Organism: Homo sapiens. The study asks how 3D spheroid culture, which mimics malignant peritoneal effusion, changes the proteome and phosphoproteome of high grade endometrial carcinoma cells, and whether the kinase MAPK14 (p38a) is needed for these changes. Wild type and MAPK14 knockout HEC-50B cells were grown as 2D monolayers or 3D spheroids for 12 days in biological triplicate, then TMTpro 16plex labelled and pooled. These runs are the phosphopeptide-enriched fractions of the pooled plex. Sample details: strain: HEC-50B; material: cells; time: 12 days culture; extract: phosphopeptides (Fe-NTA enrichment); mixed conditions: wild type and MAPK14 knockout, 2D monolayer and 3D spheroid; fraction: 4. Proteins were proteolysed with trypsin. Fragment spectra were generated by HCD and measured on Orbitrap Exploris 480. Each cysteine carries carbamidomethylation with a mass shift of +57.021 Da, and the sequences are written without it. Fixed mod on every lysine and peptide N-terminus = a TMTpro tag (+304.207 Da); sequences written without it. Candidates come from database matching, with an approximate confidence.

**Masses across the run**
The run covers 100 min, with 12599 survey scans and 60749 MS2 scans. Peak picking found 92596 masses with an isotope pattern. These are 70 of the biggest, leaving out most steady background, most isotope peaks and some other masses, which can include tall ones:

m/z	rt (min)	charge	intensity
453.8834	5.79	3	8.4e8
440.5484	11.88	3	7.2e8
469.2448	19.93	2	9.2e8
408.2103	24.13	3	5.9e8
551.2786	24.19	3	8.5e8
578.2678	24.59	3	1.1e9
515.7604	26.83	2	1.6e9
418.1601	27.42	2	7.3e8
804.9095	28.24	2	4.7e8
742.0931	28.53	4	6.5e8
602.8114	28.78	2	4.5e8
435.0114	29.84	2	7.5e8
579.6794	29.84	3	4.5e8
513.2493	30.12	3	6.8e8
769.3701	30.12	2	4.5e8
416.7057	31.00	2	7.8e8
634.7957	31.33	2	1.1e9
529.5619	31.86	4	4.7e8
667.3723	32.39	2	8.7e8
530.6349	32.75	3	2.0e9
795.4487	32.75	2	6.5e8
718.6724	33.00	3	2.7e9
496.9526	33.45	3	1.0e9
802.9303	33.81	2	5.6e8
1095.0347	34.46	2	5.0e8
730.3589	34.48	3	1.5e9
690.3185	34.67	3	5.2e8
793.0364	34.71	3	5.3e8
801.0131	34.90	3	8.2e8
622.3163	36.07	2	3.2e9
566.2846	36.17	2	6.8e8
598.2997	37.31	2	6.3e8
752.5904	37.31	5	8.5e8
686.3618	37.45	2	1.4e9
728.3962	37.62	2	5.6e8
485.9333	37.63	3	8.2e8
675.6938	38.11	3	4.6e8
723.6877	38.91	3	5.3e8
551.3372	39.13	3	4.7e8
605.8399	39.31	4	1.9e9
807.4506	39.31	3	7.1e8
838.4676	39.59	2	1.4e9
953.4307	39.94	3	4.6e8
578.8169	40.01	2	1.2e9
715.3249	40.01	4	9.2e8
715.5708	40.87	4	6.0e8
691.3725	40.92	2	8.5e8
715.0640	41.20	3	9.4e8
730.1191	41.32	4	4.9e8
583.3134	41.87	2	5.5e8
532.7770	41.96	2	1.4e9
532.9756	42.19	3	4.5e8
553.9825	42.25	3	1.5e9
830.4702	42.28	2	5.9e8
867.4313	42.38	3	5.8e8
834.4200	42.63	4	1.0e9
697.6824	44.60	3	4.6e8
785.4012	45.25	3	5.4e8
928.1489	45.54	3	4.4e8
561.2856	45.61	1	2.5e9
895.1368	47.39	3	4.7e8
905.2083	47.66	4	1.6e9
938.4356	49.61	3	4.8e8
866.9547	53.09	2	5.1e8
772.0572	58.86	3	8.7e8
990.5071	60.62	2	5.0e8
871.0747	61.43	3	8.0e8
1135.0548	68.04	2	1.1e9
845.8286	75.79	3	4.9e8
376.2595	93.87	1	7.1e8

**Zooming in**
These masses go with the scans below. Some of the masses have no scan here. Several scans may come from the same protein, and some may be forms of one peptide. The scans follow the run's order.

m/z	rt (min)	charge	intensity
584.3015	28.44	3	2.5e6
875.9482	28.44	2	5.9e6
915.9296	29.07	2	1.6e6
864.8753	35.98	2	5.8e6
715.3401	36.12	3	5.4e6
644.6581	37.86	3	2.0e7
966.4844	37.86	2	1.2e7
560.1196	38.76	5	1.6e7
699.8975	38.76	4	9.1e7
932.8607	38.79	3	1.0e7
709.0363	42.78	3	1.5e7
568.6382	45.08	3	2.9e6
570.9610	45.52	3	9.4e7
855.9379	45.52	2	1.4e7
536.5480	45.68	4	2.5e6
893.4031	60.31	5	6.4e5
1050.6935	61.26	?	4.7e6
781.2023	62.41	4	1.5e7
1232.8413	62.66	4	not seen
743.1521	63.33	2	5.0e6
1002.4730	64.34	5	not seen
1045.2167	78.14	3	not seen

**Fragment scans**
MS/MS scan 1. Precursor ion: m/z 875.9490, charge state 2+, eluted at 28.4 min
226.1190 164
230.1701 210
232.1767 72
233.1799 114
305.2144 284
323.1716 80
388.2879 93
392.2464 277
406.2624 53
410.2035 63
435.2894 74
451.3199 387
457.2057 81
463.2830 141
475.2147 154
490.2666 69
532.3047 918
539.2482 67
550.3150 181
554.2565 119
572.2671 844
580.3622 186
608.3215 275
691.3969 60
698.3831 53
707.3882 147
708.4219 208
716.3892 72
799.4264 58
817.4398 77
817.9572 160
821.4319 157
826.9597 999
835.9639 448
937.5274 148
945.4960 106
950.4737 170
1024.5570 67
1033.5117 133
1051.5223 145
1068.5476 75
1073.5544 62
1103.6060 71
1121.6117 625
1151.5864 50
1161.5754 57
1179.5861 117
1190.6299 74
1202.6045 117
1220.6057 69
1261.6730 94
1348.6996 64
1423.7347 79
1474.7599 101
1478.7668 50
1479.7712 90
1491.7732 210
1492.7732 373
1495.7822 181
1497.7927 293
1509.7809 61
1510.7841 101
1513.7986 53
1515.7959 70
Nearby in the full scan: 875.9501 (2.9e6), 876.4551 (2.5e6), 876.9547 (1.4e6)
Peak labels:
cleaved tag	305.2144
b1	392.2464
a2	435.2894
y1	451.3199
b2	463.2830
b3-H3PO4	532.3047
y2	580.3622
y3-NH3	691.3969
y3	708.4219
b5-H3PO4	716.3892
b6-H3PO4	817.4398
parent-H3PO4++	826.9597
y5	937.5274
b7-H3PO4	945.4960
y6	1024.5570
b8-H3PO4	1073.5544
y7-H2O	1103.6060
y7	1121.6117
y8-H3PO4	1190.6299
b9-H3PO4	1202.6045
y9-H3PO4	1261.6730
Sequences that fit:
  SAS(+79.97)PSTQQEK 95%
Protein: Protein AF-17 (MLLT6, P55198)

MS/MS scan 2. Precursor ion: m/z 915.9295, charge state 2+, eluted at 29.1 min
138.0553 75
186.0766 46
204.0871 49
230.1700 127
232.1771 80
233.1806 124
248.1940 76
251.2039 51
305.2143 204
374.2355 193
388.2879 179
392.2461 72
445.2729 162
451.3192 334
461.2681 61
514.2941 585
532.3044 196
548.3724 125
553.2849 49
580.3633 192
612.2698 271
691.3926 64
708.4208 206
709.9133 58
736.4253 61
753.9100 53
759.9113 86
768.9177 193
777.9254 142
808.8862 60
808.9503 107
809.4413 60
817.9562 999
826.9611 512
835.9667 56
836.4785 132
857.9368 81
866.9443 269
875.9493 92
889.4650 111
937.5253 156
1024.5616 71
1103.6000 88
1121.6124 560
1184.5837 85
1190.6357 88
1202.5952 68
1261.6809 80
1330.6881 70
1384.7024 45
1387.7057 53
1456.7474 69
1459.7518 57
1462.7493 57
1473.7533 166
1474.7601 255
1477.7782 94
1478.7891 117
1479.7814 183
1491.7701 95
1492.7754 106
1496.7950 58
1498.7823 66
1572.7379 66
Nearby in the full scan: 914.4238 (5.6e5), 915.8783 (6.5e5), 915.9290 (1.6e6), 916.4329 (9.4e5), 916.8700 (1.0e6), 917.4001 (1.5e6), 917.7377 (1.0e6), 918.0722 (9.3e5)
Relative to scan 1, the neutral mass is about 79.96 Da heavier. The peaks in common include that scan's y1, y2, y3, y5, y6 and y7.
Peak labels:
cleaved tag	305.2143
b2-H3PO4	445.2729
y1	451.3192
y2	580.3633
b3-H3PO4	612.2698
y3-NH3	691.3926
y3	708.4208
y4	836.4785
parent-H3PO4++	866.9443
y5	937.5253
y6	1024.5616
y7-H2O	1103.6000
y7	1121.6124
y8-H3PO4	1190.6357
y9-H3PO4	1261.6809
Sequences that fit:
  S(+79.97)AS(+79.97)PSTQQEK 95%
Protein: Protein AF-17 (MLLT6, P55198)

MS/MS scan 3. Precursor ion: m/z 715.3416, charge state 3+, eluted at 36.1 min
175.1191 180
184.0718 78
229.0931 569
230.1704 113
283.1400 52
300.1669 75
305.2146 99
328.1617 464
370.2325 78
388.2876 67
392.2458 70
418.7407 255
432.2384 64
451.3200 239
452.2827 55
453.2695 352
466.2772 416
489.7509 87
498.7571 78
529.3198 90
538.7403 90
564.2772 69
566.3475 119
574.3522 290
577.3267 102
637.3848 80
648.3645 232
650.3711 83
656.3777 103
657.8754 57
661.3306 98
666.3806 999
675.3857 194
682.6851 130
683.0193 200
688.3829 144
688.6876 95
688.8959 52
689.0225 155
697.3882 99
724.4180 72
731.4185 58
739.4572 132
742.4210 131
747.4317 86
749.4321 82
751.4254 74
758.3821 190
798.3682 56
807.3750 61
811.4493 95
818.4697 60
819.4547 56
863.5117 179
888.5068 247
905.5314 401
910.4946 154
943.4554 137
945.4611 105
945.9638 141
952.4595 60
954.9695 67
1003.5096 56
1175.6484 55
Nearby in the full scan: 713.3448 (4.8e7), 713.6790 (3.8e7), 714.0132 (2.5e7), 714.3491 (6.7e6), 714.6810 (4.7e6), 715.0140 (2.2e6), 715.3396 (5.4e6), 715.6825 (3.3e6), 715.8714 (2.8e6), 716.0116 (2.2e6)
Peak labels:
cleaved tag	305.2146
b5-H3PO4++	432.2384
y1	451.3200
b1	452.2827
b6-H3PO4++	489.7509
b6++	538.7403
y2	566.3475
y3	637.3848
parent-H3PO4+++	682.6851
parent-H3PO4+++ 13C	683.0193
y4	724.4180
b12-H3PO4++	798.3682
y5	811.4493
Sequences that fit:
  FARS(+79.97)DDEQSSADK 90%
Protein: Aryl hydrocarbon receptor nuclear translocator (ARNT, P27540)

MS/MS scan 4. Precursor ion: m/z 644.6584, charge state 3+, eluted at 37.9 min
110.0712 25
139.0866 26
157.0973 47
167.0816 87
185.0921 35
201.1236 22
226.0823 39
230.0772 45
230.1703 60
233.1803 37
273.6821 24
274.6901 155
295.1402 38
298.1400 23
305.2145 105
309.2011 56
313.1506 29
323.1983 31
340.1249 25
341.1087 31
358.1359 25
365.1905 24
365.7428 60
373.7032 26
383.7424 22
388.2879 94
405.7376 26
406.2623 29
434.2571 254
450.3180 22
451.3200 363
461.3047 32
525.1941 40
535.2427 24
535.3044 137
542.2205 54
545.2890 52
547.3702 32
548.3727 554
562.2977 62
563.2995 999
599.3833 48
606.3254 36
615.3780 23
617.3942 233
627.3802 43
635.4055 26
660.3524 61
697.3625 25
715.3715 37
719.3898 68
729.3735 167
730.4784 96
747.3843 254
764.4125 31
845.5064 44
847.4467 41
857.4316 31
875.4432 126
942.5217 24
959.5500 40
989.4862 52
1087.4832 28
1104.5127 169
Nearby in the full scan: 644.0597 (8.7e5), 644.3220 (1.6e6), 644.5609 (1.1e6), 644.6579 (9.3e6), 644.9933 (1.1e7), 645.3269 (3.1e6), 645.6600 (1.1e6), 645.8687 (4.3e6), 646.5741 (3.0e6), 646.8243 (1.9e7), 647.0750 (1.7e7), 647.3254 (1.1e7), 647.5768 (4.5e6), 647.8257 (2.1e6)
Peak labels:
int. PS-CO	157.0973
int. PS-H2O	167.0816
int. PS	185.0921
int. ND	230.0772
y2++	274.6901
int. PSQ-H2O	295.1402
cleaved tag	305.2145
y3-H3PO4++	309.2011
int. PSQ	313.1506
int. QND	358.1359
y4-H3PO4++	365.7428
a1	406.2623
b1	434.2571
y1	451.3200
a2	535.3044
int. PSQND	542.2205
b2-H2O	545.2890
y2	548.3727
b2	563.2995
y3-H3PO4	617.3942
b3	660.3524
y3-H2O	697.3625
y3	715.3715
a4	719.3898
b4-H2O	729.3735
y4-H3PO4	730.4784
b4	747.3843
y5-H3PO4	845.5064
a5	847.4467
b5-H2O	857.4316
b5	875.4432
y6-H3PO4	959.5500
b6	989.4862
b7-NH3	1087.4832
b7	1104.5127
Sequences that fit:
  EEPSQNDIS(+79.97)PK 99%
Protein: Nucleolar RNA helicase 2 (DDX21, Q9NR30)

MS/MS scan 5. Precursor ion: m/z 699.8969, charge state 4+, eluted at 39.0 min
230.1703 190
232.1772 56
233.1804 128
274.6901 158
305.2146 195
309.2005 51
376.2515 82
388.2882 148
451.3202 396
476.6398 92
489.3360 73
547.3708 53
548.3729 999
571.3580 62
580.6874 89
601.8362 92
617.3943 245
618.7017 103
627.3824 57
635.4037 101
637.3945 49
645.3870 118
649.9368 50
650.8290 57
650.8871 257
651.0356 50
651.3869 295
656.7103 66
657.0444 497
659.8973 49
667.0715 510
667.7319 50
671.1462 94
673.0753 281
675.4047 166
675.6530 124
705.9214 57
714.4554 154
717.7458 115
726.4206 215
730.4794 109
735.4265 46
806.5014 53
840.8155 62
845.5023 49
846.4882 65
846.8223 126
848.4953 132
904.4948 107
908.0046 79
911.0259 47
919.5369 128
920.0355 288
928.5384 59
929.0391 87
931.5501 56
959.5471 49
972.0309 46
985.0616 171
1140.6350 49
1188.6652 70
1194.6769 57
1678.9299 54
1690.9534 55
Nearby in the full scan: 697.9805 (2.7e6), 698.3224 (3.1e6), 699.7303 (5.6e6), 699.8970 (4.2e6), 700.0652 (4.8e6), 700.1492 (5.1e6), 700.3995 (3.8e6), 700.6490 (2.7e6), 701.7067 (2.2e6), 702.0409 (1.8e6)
Relative to scan 4, the neutral mass is about 864.61 Da heavier. Recurring here: scan 4's y1, y2 and y2++.
Peak labels:
y2++	274.6901
cleaved tag	305.2146
y3-H3PO4++	309.2005
y1	451.3202
b4+++	476.6398
y2	548.3729
b7+++	580.6874
y3-H3PO4	617.3943
b8+++	618.7017
b3++	649.9368
b9+++	657.0444
parent-H3PO4++++	675.4047
parent-H3PO4++++ 13C	675.6530
b4++	714.4554
y4-H3PO4	730.4794
b6++	806.5014
y5-H3PO4	845.5023
y6-H3PO4	959.5471
b9++	985.0616
Sequences that fit:
  KKEEPSQNDIS(+79.97)PK 99%
Protein: Nucleolar RNA helicase 2 (DDX21, Q9NR30)

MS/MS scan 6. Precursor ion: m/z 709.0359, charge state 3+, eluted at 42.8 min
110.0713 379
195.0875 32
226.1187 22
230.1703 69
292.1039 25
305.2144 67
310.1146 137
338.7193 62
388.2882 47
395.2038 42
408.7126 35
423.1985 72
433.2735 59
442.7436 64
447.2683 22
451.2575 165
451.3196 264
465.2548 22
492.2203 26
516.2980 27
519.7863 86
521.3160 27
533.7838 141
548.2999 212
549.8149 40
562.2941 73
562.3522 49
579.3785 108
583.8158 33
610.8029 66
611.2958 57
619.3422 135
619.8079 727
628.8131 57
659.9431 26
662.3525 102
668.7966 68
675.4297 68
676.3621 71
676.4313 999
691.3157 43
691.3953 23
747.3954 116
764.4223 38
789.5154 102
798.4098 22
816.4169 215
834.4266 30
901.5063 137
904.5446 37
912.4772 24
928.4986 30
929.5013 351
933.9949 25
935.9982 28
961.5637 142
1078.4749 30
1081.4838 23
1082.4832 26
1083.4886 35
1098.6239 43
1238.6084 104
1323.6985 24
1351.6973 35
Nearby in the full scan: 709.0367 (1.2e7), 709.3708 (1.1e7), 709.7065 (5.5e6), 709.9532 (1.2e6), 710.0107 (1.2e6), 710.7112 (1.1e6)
Peak labels:
immonium H	110.0713
int. HG	195.0875
int. PQ	226.1187
cleaved tag	305.2144
int. HGD	310.1146
y3++	338.7193
int. LHGD	423.1985
b1	433.2735
y1	451.3196
b7-H3PO4++	533.7838
b2	548.2999
y7++	549.8149
b8-H3PO4++	562.2941
y2-NH3	562.3522
y2	579.3785
b3	619.3422
b9-H3PO4++	619.8079
b9++	668.7966
y3	676.4313
b4	747.3954
y4	789.5154
b5-H3PO4	816.4169
y5	904.5446
b6-H3PO4	929.5013
y6	961.5637
y7	1098.6239
b9-H3PO4	1238.6084
b10-H3PO4	1351.6973
Sequences that fit:
  QDAQS(+79.97)LHGDIPQK 99%
Protein: Nucleolar RNA helicase 2 (DDX21, Q9NR30)

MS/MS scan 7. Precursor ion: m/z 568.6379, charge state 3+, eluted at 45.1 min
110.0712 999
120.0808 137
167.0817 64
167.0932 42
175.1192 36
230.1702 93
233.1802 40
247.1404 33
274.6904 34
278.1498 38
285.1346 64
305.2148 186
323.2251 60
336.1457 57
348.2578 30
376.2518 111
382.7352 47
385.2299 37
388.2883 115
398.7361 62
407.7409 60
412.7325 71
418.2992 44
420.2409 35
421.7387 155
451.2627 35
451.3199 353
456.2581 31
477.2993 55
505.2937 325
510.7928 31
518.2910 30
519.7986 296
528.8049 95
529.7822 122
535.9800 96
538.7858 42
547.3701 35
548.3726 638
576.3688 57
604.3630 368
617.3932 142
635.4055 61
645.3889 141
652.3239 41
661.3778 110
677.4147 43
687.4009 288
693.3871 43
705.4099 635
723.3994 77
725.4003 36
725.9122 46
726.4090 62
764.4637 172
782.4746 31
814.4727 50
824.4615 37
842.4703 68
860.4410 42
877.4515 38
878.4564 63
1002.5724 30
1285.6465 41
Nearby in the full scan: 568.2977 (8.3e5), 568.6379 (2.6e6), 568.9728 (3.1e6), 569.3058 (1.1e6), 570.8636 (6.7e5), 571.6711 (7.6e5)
Peak labels:
immonium H	110.0712
immonium F	120.0808
y2++	274.6904
int. HF	285.1346
cleaved tag	305.2148
a1	348.2578
b1	376.2518
y4-H3PO4++	382.7352
b5-H2O++	412.7325
b5++	421.7387
y5-H3PO4++	451.2627
y1	451.3199
a2	477.2993
b2	505.2937
b7-H3PO4++	529.7822
parent-H3PO4+++	535.9800
y2	548.3726
a3	576.3688
b3	604.3630
y3-H3PO4	617.3932
a4	677.4147
b4-H2O	687.4009
b4	705.4099
y4-H3PO4	764.4637
a5	814.4727
b5-H2O	824.4615
b5	842.4703
y6-H3PO4	1002.5724
Sequences that fit:
  AEVTHFS(+79.97)PK 99%
Protein: Tetratricopeptide repeat protein 33 (TTC33, Q6PID6)

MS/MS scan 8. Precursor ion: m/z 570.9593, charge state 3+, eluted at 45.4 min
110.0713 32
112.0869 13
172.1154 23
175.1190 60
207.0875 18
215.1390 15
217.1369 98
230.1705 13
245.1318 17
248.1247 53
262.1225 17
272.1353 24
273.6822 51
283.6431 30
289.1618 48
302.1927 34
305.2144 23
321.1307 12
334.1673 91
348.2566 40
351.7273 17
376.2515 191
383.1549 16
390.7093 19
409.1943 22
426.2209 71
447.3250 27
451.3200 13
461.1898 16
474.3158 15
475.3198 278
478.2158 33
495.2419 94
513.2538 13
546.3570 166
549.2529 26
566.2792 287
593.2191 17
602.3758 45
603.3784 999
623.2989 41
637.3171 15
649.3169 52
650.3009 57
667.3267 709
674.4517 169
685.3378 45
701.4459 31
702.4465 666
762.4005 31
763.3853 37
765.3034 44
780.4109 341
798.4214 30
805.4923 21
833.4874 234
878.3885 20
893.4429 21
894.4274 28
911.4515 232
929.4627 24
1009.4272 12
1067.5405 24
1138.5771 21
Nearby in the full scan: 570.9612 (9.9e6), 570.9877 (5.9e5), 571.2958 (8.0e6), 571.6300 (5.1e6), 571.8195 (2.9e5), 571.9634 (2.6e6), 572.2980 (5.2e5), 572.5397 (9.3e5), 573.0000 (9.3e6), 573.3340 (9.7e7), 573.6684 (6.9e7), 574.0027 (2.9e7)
Peak labels:
immonium H	110.0713
immonium R-NH3	112.0869
y1	175.1190
int. IT	215.1390
int. MI-CO	217.1369
int. MI	245.1318
y4-H3PO4++	248.1247
y2-NH3	272.1353
y5-H3PO4++	283.6431
y2	289.1618
cleaved tag	305.2144
y6-H3PO4++	334.1673
a1	348.2566
b1	376.2515
y6++	383.1549
y7-H3PO4++	390.7093
y3-NH3	409.1943
y3	426.2209
a2	447.3250
b2	475.3198
y4-H3PO4	495.2419
b3	546.3570
y5-H3PO4	566.2792
y4	593.2191
b4	603.3784
y6-H3PO4	667.3267
a5	674.4517
b5	702.4465
y6	765.3034
y7-H3PO4	780.4109
a6	805.4923
b6	833.4874
y7	878.3885
y8-H3PO4	911.4515
y8	1009.4272
y10-H3PO4	1067.5405
y11-H3PO4	1138.5771
Sequences that fit:
  AVAGVMITAS(+79.97)HNR 99%
Protein: Glucose 1,6-bisphosphate synthase (PGM2L1, Q6PCE3)

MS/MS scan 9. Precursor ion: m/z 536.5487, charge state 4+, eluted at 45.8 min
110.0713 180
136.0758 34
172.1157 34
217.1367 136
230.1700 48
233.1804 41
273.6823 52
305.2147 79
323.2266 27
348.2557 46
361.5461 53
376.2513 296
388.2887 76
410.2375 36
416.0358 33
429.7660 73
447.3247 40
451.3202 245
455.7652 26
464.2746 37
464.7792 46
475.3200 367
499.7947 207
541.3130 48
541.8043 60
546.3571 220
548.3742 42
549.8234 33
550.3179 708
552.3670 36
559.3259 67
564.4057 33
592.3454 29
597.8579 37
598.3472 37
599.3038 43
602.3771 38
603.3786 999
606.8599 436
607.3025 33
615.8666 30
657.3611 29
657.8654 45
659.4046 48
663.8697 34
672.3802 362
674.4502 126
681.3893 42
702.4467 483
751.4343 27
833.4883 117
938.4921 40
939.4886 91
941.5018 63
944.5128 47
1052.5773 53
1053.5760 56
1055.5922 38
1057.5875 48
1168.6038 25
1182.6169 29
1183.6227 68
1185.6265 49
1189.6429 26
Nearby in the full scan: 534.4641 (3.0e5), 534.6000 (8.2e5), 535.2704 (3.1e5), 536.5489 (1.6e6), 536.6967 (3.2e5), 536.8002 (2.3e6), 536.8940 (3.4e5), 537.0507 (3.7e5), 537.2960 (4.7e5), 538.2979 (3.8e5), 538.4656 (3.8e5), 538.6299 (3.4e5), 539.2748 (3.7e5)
Relative to scan 8, the neutral mass is about 432.31 Da heavier. Recurring here: scan 8's b1, b2, b3, b4, b5 and b6. Moved by the same mass, divided by the ion's charge: that scan's y6++ to 599.3038 (y7++ here).
Peak labels:
immonium H	110.0713
cleaved tag	305.2147
a1	348.2557
b1	376.2513
y4++	429.7660
a2	447.3247
y1	451.3202
y5-H3PO4++	464.2746
b2	475.3200
y6-H3PO4++	499.7947
b3	546.3571
y7-H3PO4++	550.3179
y7++	599.3038
b4	603.3786
y8-H3PO4++	606.8599
y9-H3PO4++	672.3802
a5	674.4502
b5	702.4467
b6	833.4883
Sequences that fit:
  AVAGVMITAS(+79.97)HNRK 99%
Protein: Glucose 1,6-bisphosphate synthase (PGM2L1, Q6PCE3)

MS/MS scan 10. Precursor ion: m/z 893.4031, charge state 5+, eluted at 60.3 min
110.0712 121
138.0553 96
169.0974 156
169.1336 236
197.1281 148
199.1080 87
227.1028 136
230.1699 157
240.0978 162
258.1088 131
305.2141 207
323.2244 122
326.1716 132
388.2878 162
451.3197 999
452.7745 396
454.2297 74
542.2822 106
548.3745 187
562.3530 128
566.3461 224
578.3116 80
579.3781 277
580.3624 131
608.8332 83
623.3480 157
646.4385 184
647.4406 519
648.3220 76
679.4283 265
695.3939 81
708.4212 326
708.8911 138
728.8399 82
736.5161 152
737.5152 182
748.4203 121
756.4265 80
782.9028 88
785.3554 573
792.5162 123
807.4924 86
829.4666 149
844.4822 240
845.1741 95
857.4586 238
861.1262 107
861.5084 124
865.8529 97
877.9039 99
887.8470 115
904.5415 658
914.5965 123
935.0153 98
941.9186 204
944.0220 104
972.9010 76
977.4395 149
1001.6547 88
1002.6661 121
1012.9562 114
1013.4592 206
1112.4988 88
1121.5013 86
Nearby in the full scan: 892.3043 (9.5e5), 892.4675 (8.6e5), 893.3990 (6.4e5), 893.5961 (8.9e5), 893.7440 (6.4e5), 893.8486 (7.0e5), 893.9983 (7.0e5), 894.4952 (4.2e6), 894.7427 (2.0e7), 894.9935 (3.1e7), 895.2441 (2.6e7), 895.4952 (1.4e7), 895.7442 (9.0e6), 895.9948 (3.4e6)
Peak labels:
immonium H	110.0712
int. PV-CO	169.1336
int. PV	197.1281
int. PE-CO	199.1080
int. PE	227.1028
int. EQ-H2O	240.0978
int. EQ	258.1088
cleaved tag	305.2141
int. PVE	326.1716
y1	451.3197
y5++	452.7745
int. PVEQ	454.2297
b7++	542.2822
y2-NH3	562.3530
y2	579.3781
b3	623.3480
b9++	648.3220
y3	708.4212
b11++	785.3554
y4	807.4924
a5	829.4666
b5	857.4586
y5	904.5415
b14++	941.9186
b15++	977.4395
b16++	1012.9562
b16++ 13C	1013.4592
Sequences that fit:
  NGFPHPEPDCNPSEAASEES(+79.97)NS(+79.97)EIEQEIPVEQK 40%
  NGFPHPEPDCNPSEAAS(+79.97)EES(+79.97)NSEIEQEIPVEQK 25%
  NGFPHPEPDCNPSEAAS(+79.97)EESNS(+79.97)EIEQEIPVEQK 25%
Same sequence; the site is what is uncertain.
Protein: Nucleolar RNA helicase 2 (DDX21, Q9NR30)

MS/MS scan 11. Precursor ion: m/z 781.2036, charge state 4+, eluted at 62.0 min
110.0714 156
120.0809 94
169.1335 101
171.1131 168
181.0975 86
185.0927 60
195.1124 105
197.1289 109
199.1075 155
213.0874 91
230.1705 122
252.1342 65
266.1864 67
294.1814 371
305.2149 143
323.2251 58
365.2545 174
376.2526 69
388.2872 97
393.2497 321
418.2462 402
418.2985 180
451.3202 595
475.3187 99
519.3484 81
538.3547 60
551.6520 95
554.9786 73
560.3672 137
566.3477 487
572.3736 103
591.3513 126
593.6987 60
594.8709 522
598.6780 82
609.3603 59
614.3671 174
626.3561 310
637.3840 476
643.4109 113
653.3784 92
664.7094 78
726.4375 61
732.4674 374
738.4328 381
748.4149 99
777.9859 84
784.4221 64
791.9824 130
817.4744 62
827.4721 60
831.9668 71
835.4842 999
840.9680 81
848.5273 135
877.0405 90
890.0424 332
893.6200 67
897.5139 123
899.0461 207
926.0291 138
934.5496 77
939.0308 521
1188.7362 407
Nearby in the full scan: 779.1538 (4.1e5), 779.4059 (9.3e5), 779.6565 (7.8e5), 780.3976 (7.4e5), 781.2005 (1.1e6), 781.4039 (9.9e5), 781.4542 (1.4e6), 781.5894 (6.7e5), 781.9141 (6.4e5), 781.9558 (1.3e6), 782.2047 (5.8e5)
Peak labels:
int. PV-CO	169.1335
int. TP-CO	171.1131
int. TP-H2O	181.0975
int. PS	185.0927
int. PP	195.1124
int. PV	197.1289
int. TP	199.1075
int. PPV	294.1814
cleaved tag	305.2149
int. PPVV	393.2497
y5++	418.2462
y1	451.3202
y2	566.3477
int. PPVVPT	591.3513
b5-H3PO4++	594.8709
b10+++	598.6780
int. PPSILT	609.3603
y9++	614.3671
y3	637.3840
b12+++	664.7094
y4	738.4328
b8++	784.4221
b9-H3PO4++	791.9824
y5-H2O	817.4744
b9-H2O++	831.9668
y5	835.4842
b9++	840.9680
b10-H3PO4++	848.5273
b2	893.6200
b10++	897.5139
b11-H3PO4++	899.0461
y6	934.5496
b11-H2O++	939.0308
b5-H3PO4	1188.7362
Sequences that fit:
  KRPES(+79.97)PPSILTPPVVPTADK 99%
Protein: Protein AF-17 (MLLT6, P55198)

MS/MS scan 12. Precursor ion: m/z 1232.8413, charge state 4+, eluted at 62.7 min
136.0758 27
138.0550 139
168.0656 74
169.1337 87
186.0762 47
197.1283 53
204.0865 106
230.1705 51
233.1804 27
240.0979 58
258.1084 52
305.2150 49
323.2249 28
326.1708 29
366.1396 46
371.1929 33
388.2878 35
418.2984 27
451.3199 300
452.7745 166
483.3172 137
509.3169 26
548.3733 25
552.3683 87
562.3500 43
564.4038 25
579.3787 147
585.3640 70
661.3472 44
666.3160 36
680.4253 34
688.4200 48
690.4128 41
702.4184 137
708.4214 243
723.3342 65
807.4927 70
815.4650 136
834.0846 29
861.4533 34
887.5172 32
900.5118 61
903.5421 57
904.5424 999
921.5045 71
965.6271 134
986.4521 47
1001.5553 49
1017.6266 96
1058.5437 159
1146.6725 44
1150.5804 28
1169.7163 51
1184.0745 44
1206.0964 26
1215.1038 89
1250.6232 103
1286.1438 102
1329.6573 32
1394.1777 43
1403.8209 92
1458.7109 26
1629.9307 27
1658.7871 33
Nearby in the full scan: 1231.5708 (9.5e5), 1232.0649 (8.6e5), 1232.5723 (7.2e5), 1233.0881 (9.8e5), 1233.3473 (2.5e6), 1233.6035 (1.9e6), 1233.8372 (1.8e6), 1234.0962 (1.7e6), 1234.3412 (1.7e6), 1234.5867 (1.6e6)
Peak labels:
int. PV-CO	169.1337
int. PV	197.1283
int. EQ-H2O	240.0979
int. EQ	258.1084
cleaved tag	305.2150
int. PVE	326.1708
int. IEQ	371.1929
b1	418.2984
y1	451.3199
y5++	452.7745
y6++	509.3169
y2-NH3	562.3500
y2	579.3787
y3-H2O	690.4128
y3	708.4214
y4	807.4927
y5-NH3	887.5172
y5	904.5424
y6	1017.6266
y7	1146.6725
b16-NH3++	1206.0964
Sequences that fit:
  LKNGFPHPEPDCNPSEAASEESNS(+79.97)EIEQEIPVEQK 15%
  LKNGFPHPEPDCNPSEAASEES(+79.97)NSEIEQEIPVEQK 15%
  LKNGFPHPEPDCNPSEAAS(+79.97)EESNSEIEQEIPVEQK 15%
  LKNGFPHPEPDCNPS(+79.97)EAASEESNSEIEQEIPVEQK 15%
Same sequence; the site is what is uncertain.
Protein: Nucleolar RNA helicase 2 (DDX21, Q9NR30), if the peptide is right

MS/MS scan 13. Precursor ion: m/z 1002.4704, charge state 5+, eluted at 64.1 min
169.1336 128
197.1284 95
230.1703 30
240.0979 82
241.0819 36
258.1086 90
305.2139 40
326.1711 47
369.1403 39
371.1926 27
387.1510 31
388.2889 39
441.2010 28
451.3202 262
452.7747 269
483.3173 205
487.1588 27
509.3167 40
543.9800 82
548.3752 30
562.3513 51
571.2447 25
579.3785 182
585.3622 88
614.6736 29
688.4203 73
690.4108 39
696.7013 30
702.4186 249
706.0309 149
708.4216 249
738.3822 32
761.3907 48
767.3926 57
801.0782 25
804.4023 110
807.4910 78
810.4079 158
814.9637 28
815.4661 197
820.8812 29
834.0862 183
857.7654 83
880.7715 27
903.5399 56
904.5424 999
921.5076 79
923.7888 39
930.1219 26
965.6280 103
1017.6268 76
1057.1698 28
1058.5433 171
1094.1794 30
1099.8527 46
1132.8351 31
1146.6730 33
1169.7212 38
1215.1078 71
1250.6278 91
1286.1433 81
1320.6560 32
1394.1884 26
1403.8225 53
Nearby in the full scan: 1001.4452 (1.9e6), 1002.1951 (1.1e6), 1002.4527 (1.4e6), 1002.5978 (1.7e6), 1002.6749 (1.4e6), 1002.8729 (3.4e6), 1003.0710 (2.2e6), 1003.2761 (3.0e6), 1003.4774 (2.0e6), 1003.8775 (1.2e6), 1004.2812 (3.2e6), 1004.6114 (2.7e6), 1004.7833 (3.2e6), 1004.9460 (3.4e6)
Peak labels:
cleaved tag	305.2139
int. PVE	326.1711
int. EQE-H2O	369.1403
int. IEQ	371.1926
int. EQE	387.1510
y1	451.3202
y5++	452.7747
int. PDCN	487.1588
y6++	509.3167
y2-NH3	562.3513
y2	579.3785
y3-H2O	690.4108
y3	708.4216
y4	807.4910
y5	904.5424
y6	1017.6268
y7	1146.6730
b19-NH3++	1320.6560
Sequences that fit:
  LKNGFPHPEPDCNPSEAASEES(+79.97)NS(+79.97)EIEQEIPVEQK 10%
  LKNGFPHPEPDCNPSEAAS(+79.97)EES(+79.97)NSEIEQEIPVEQK 10%
  LKNGFPHPEPDCNPSEAAS(+79.97)EESNS(+79.97)EIEQEIPVEQK 10%
  LKNGFPHPEPDCNPS(+79.97)EAAS(+79.97)EESNSEIEQEIPVEQK 10%
Same sequence; the site is what is uncertain.
Protein: Nucleolar RNA helicase 2 (DDX21, Q9NR30), if the peptide is right

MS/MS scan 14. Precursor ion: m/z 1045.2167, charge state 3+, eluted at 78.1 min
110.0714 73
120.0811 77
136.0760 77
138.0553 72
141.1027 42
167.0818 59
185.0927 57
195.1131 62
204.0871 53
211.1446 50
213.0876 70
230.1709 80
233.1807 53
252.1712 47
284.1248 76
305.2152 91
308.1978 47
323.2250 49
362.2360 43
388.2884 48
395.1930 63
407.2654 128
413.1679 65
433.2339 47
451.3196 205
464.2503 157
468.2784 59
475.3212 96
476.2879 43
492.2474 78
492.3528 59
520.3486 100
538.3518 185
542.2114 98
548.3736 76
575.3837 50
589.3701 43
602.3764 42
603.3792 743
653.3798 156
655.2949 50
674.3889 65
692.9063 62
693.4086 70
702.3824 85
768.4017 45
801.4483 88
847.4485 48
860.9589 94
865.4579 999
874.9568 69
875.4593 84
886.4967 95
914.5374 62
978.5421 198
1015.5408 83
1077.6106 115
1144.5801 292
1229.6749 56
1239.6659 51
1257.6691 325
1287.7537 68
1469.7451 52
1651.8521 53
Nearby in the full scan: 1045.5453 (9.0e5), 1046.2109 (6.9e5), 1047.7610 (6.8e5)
Peak labels:
int. PD-CO	185.0927
int. PP	195.1131
int. LP	211.1446
int. PD	213.0876
int. PGE	284.1248
cleaved tag	305.2152
int. PPI	308.1978
b1	362.2360
int. PPIV	407.2654
int. PGEE	413.1679
y5++	433.2339
y1	451.3196
b2	475.3212
int. PPIVI	520.3486
y2	538.3518
int. PGEEE	542.2114
a3	575.3837
b3	603.3792
y3	653.3798
int. PGEEEL	655.2949
y10++	692.9063
y10++ 13C	693.4086
y4	768.4017
y5-H2O	847.4485
y5	865.4579
b6	886.4967
y6	978.5421
b7	1015.5408
y7	1077.6106
b8	1144.5801
a9	1229.6749
b9-H2O	1239.6659
b9	1257.6691
y9	1287.7537
b11	1469.7451
b13-H3PO4	1651.8521
Sequences that fit:
  GLQPGEEELPDIS(+79.97)PPIVIPDDSK 99%
Protein: Ubiquitin carboxyl-terminal hydrolase 13 (USP13, Q92995)

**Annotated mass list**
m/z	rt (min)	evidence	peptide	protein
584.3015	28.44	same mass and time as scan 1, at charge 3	SAS(+79.97)PSTQQEK	MLLT6
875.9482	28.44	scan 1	SAS(+79.97)PSTQQEK	MLLT6
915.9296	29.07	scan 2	S(+79.97)AS(+79.97)PSTQQEK	MLLT6
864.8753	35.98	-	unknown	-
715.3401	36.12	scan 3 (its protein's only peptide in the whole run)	FARS(+79.97)DDEQSSADK	ARNT (rests on one peptide)
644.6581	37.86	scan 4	EEPSQNDIS(+79.97)PK	DDX21
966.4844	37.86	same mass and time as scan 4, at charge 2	EEPSQNDIS(+79.97)PK	DDX21
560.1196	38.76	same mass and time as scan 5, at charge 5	KKEEPSQNDIS(+79.97)PK	DDX21
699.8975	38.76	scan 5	KKEEPSQNDIS(+79.97)PK	DDX21
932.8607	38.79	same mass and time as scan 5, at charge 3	KKEEPSQNDIS(+79.97)PK	DDX21
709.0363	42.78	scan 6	QDAQS(+79.97)LHGDIPQK	DDX21
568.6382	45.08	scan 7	AEVTHFS(+79.97)PK	TTC33
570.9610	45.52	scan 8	AVAGVMITAS(+79.97)HNR	PGM2L1
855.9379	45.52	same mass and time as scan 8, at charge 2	AVAGVMITAS(+79.97)HNR	PGM2L1
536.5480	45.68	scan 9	AVAGVMITAS(+79.97)HNRK	PGM2L1
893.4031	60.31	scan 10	NGFPHPEPDCNPSEAASEES(+79.97)NS(+79.97)EIEQEIPVEQK (site uncertain)	DDX21
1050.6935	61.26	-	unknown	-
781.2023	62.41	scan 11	KRPES(+79.97)PPSILTPPVVPTADK	MLLT6
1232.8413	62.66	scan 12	LKNGFPHPEPDCNPSEAASEESNS(+79.97)EIEQEIPVEQK (only a guess)	DDX21, if the peptide is right
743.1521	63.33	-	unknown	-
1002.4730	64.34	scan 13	LKNGFPHPEPDCNPSEAASEES(+79.97)NS(+79.97)EIEQEIPVEQK (only a guess)	DDX21, if the peptide is right
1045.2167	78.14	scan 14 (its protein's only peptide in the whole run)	GLQPGEEELPDIS(+79.97)PPIVIPDDSK	USP13 (rests on one peptide)

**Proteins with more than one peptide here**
- Scans 1, 2 and 11: 2 peptides of Protein AF-17 (MLLT6, P55198). These scans cover residues 220-229 and 254-273 of its 1093 residues.
- Scans 4, 5, 6 and 10: 4 peptides of Nucleolar RNA helicase 2 (DDX21, Q9NR30). These scans cover residues 79-91, 152-184 and 462-474 of its 783 residues. Scans 12 and 13 may belong here too.
- Scans 8 and 9: 2 peptides of Glucose 1,6-bisphosphate synthase (PGM2L1, Q6PCE3). These scans cover residues 166-179 of its 622 residues.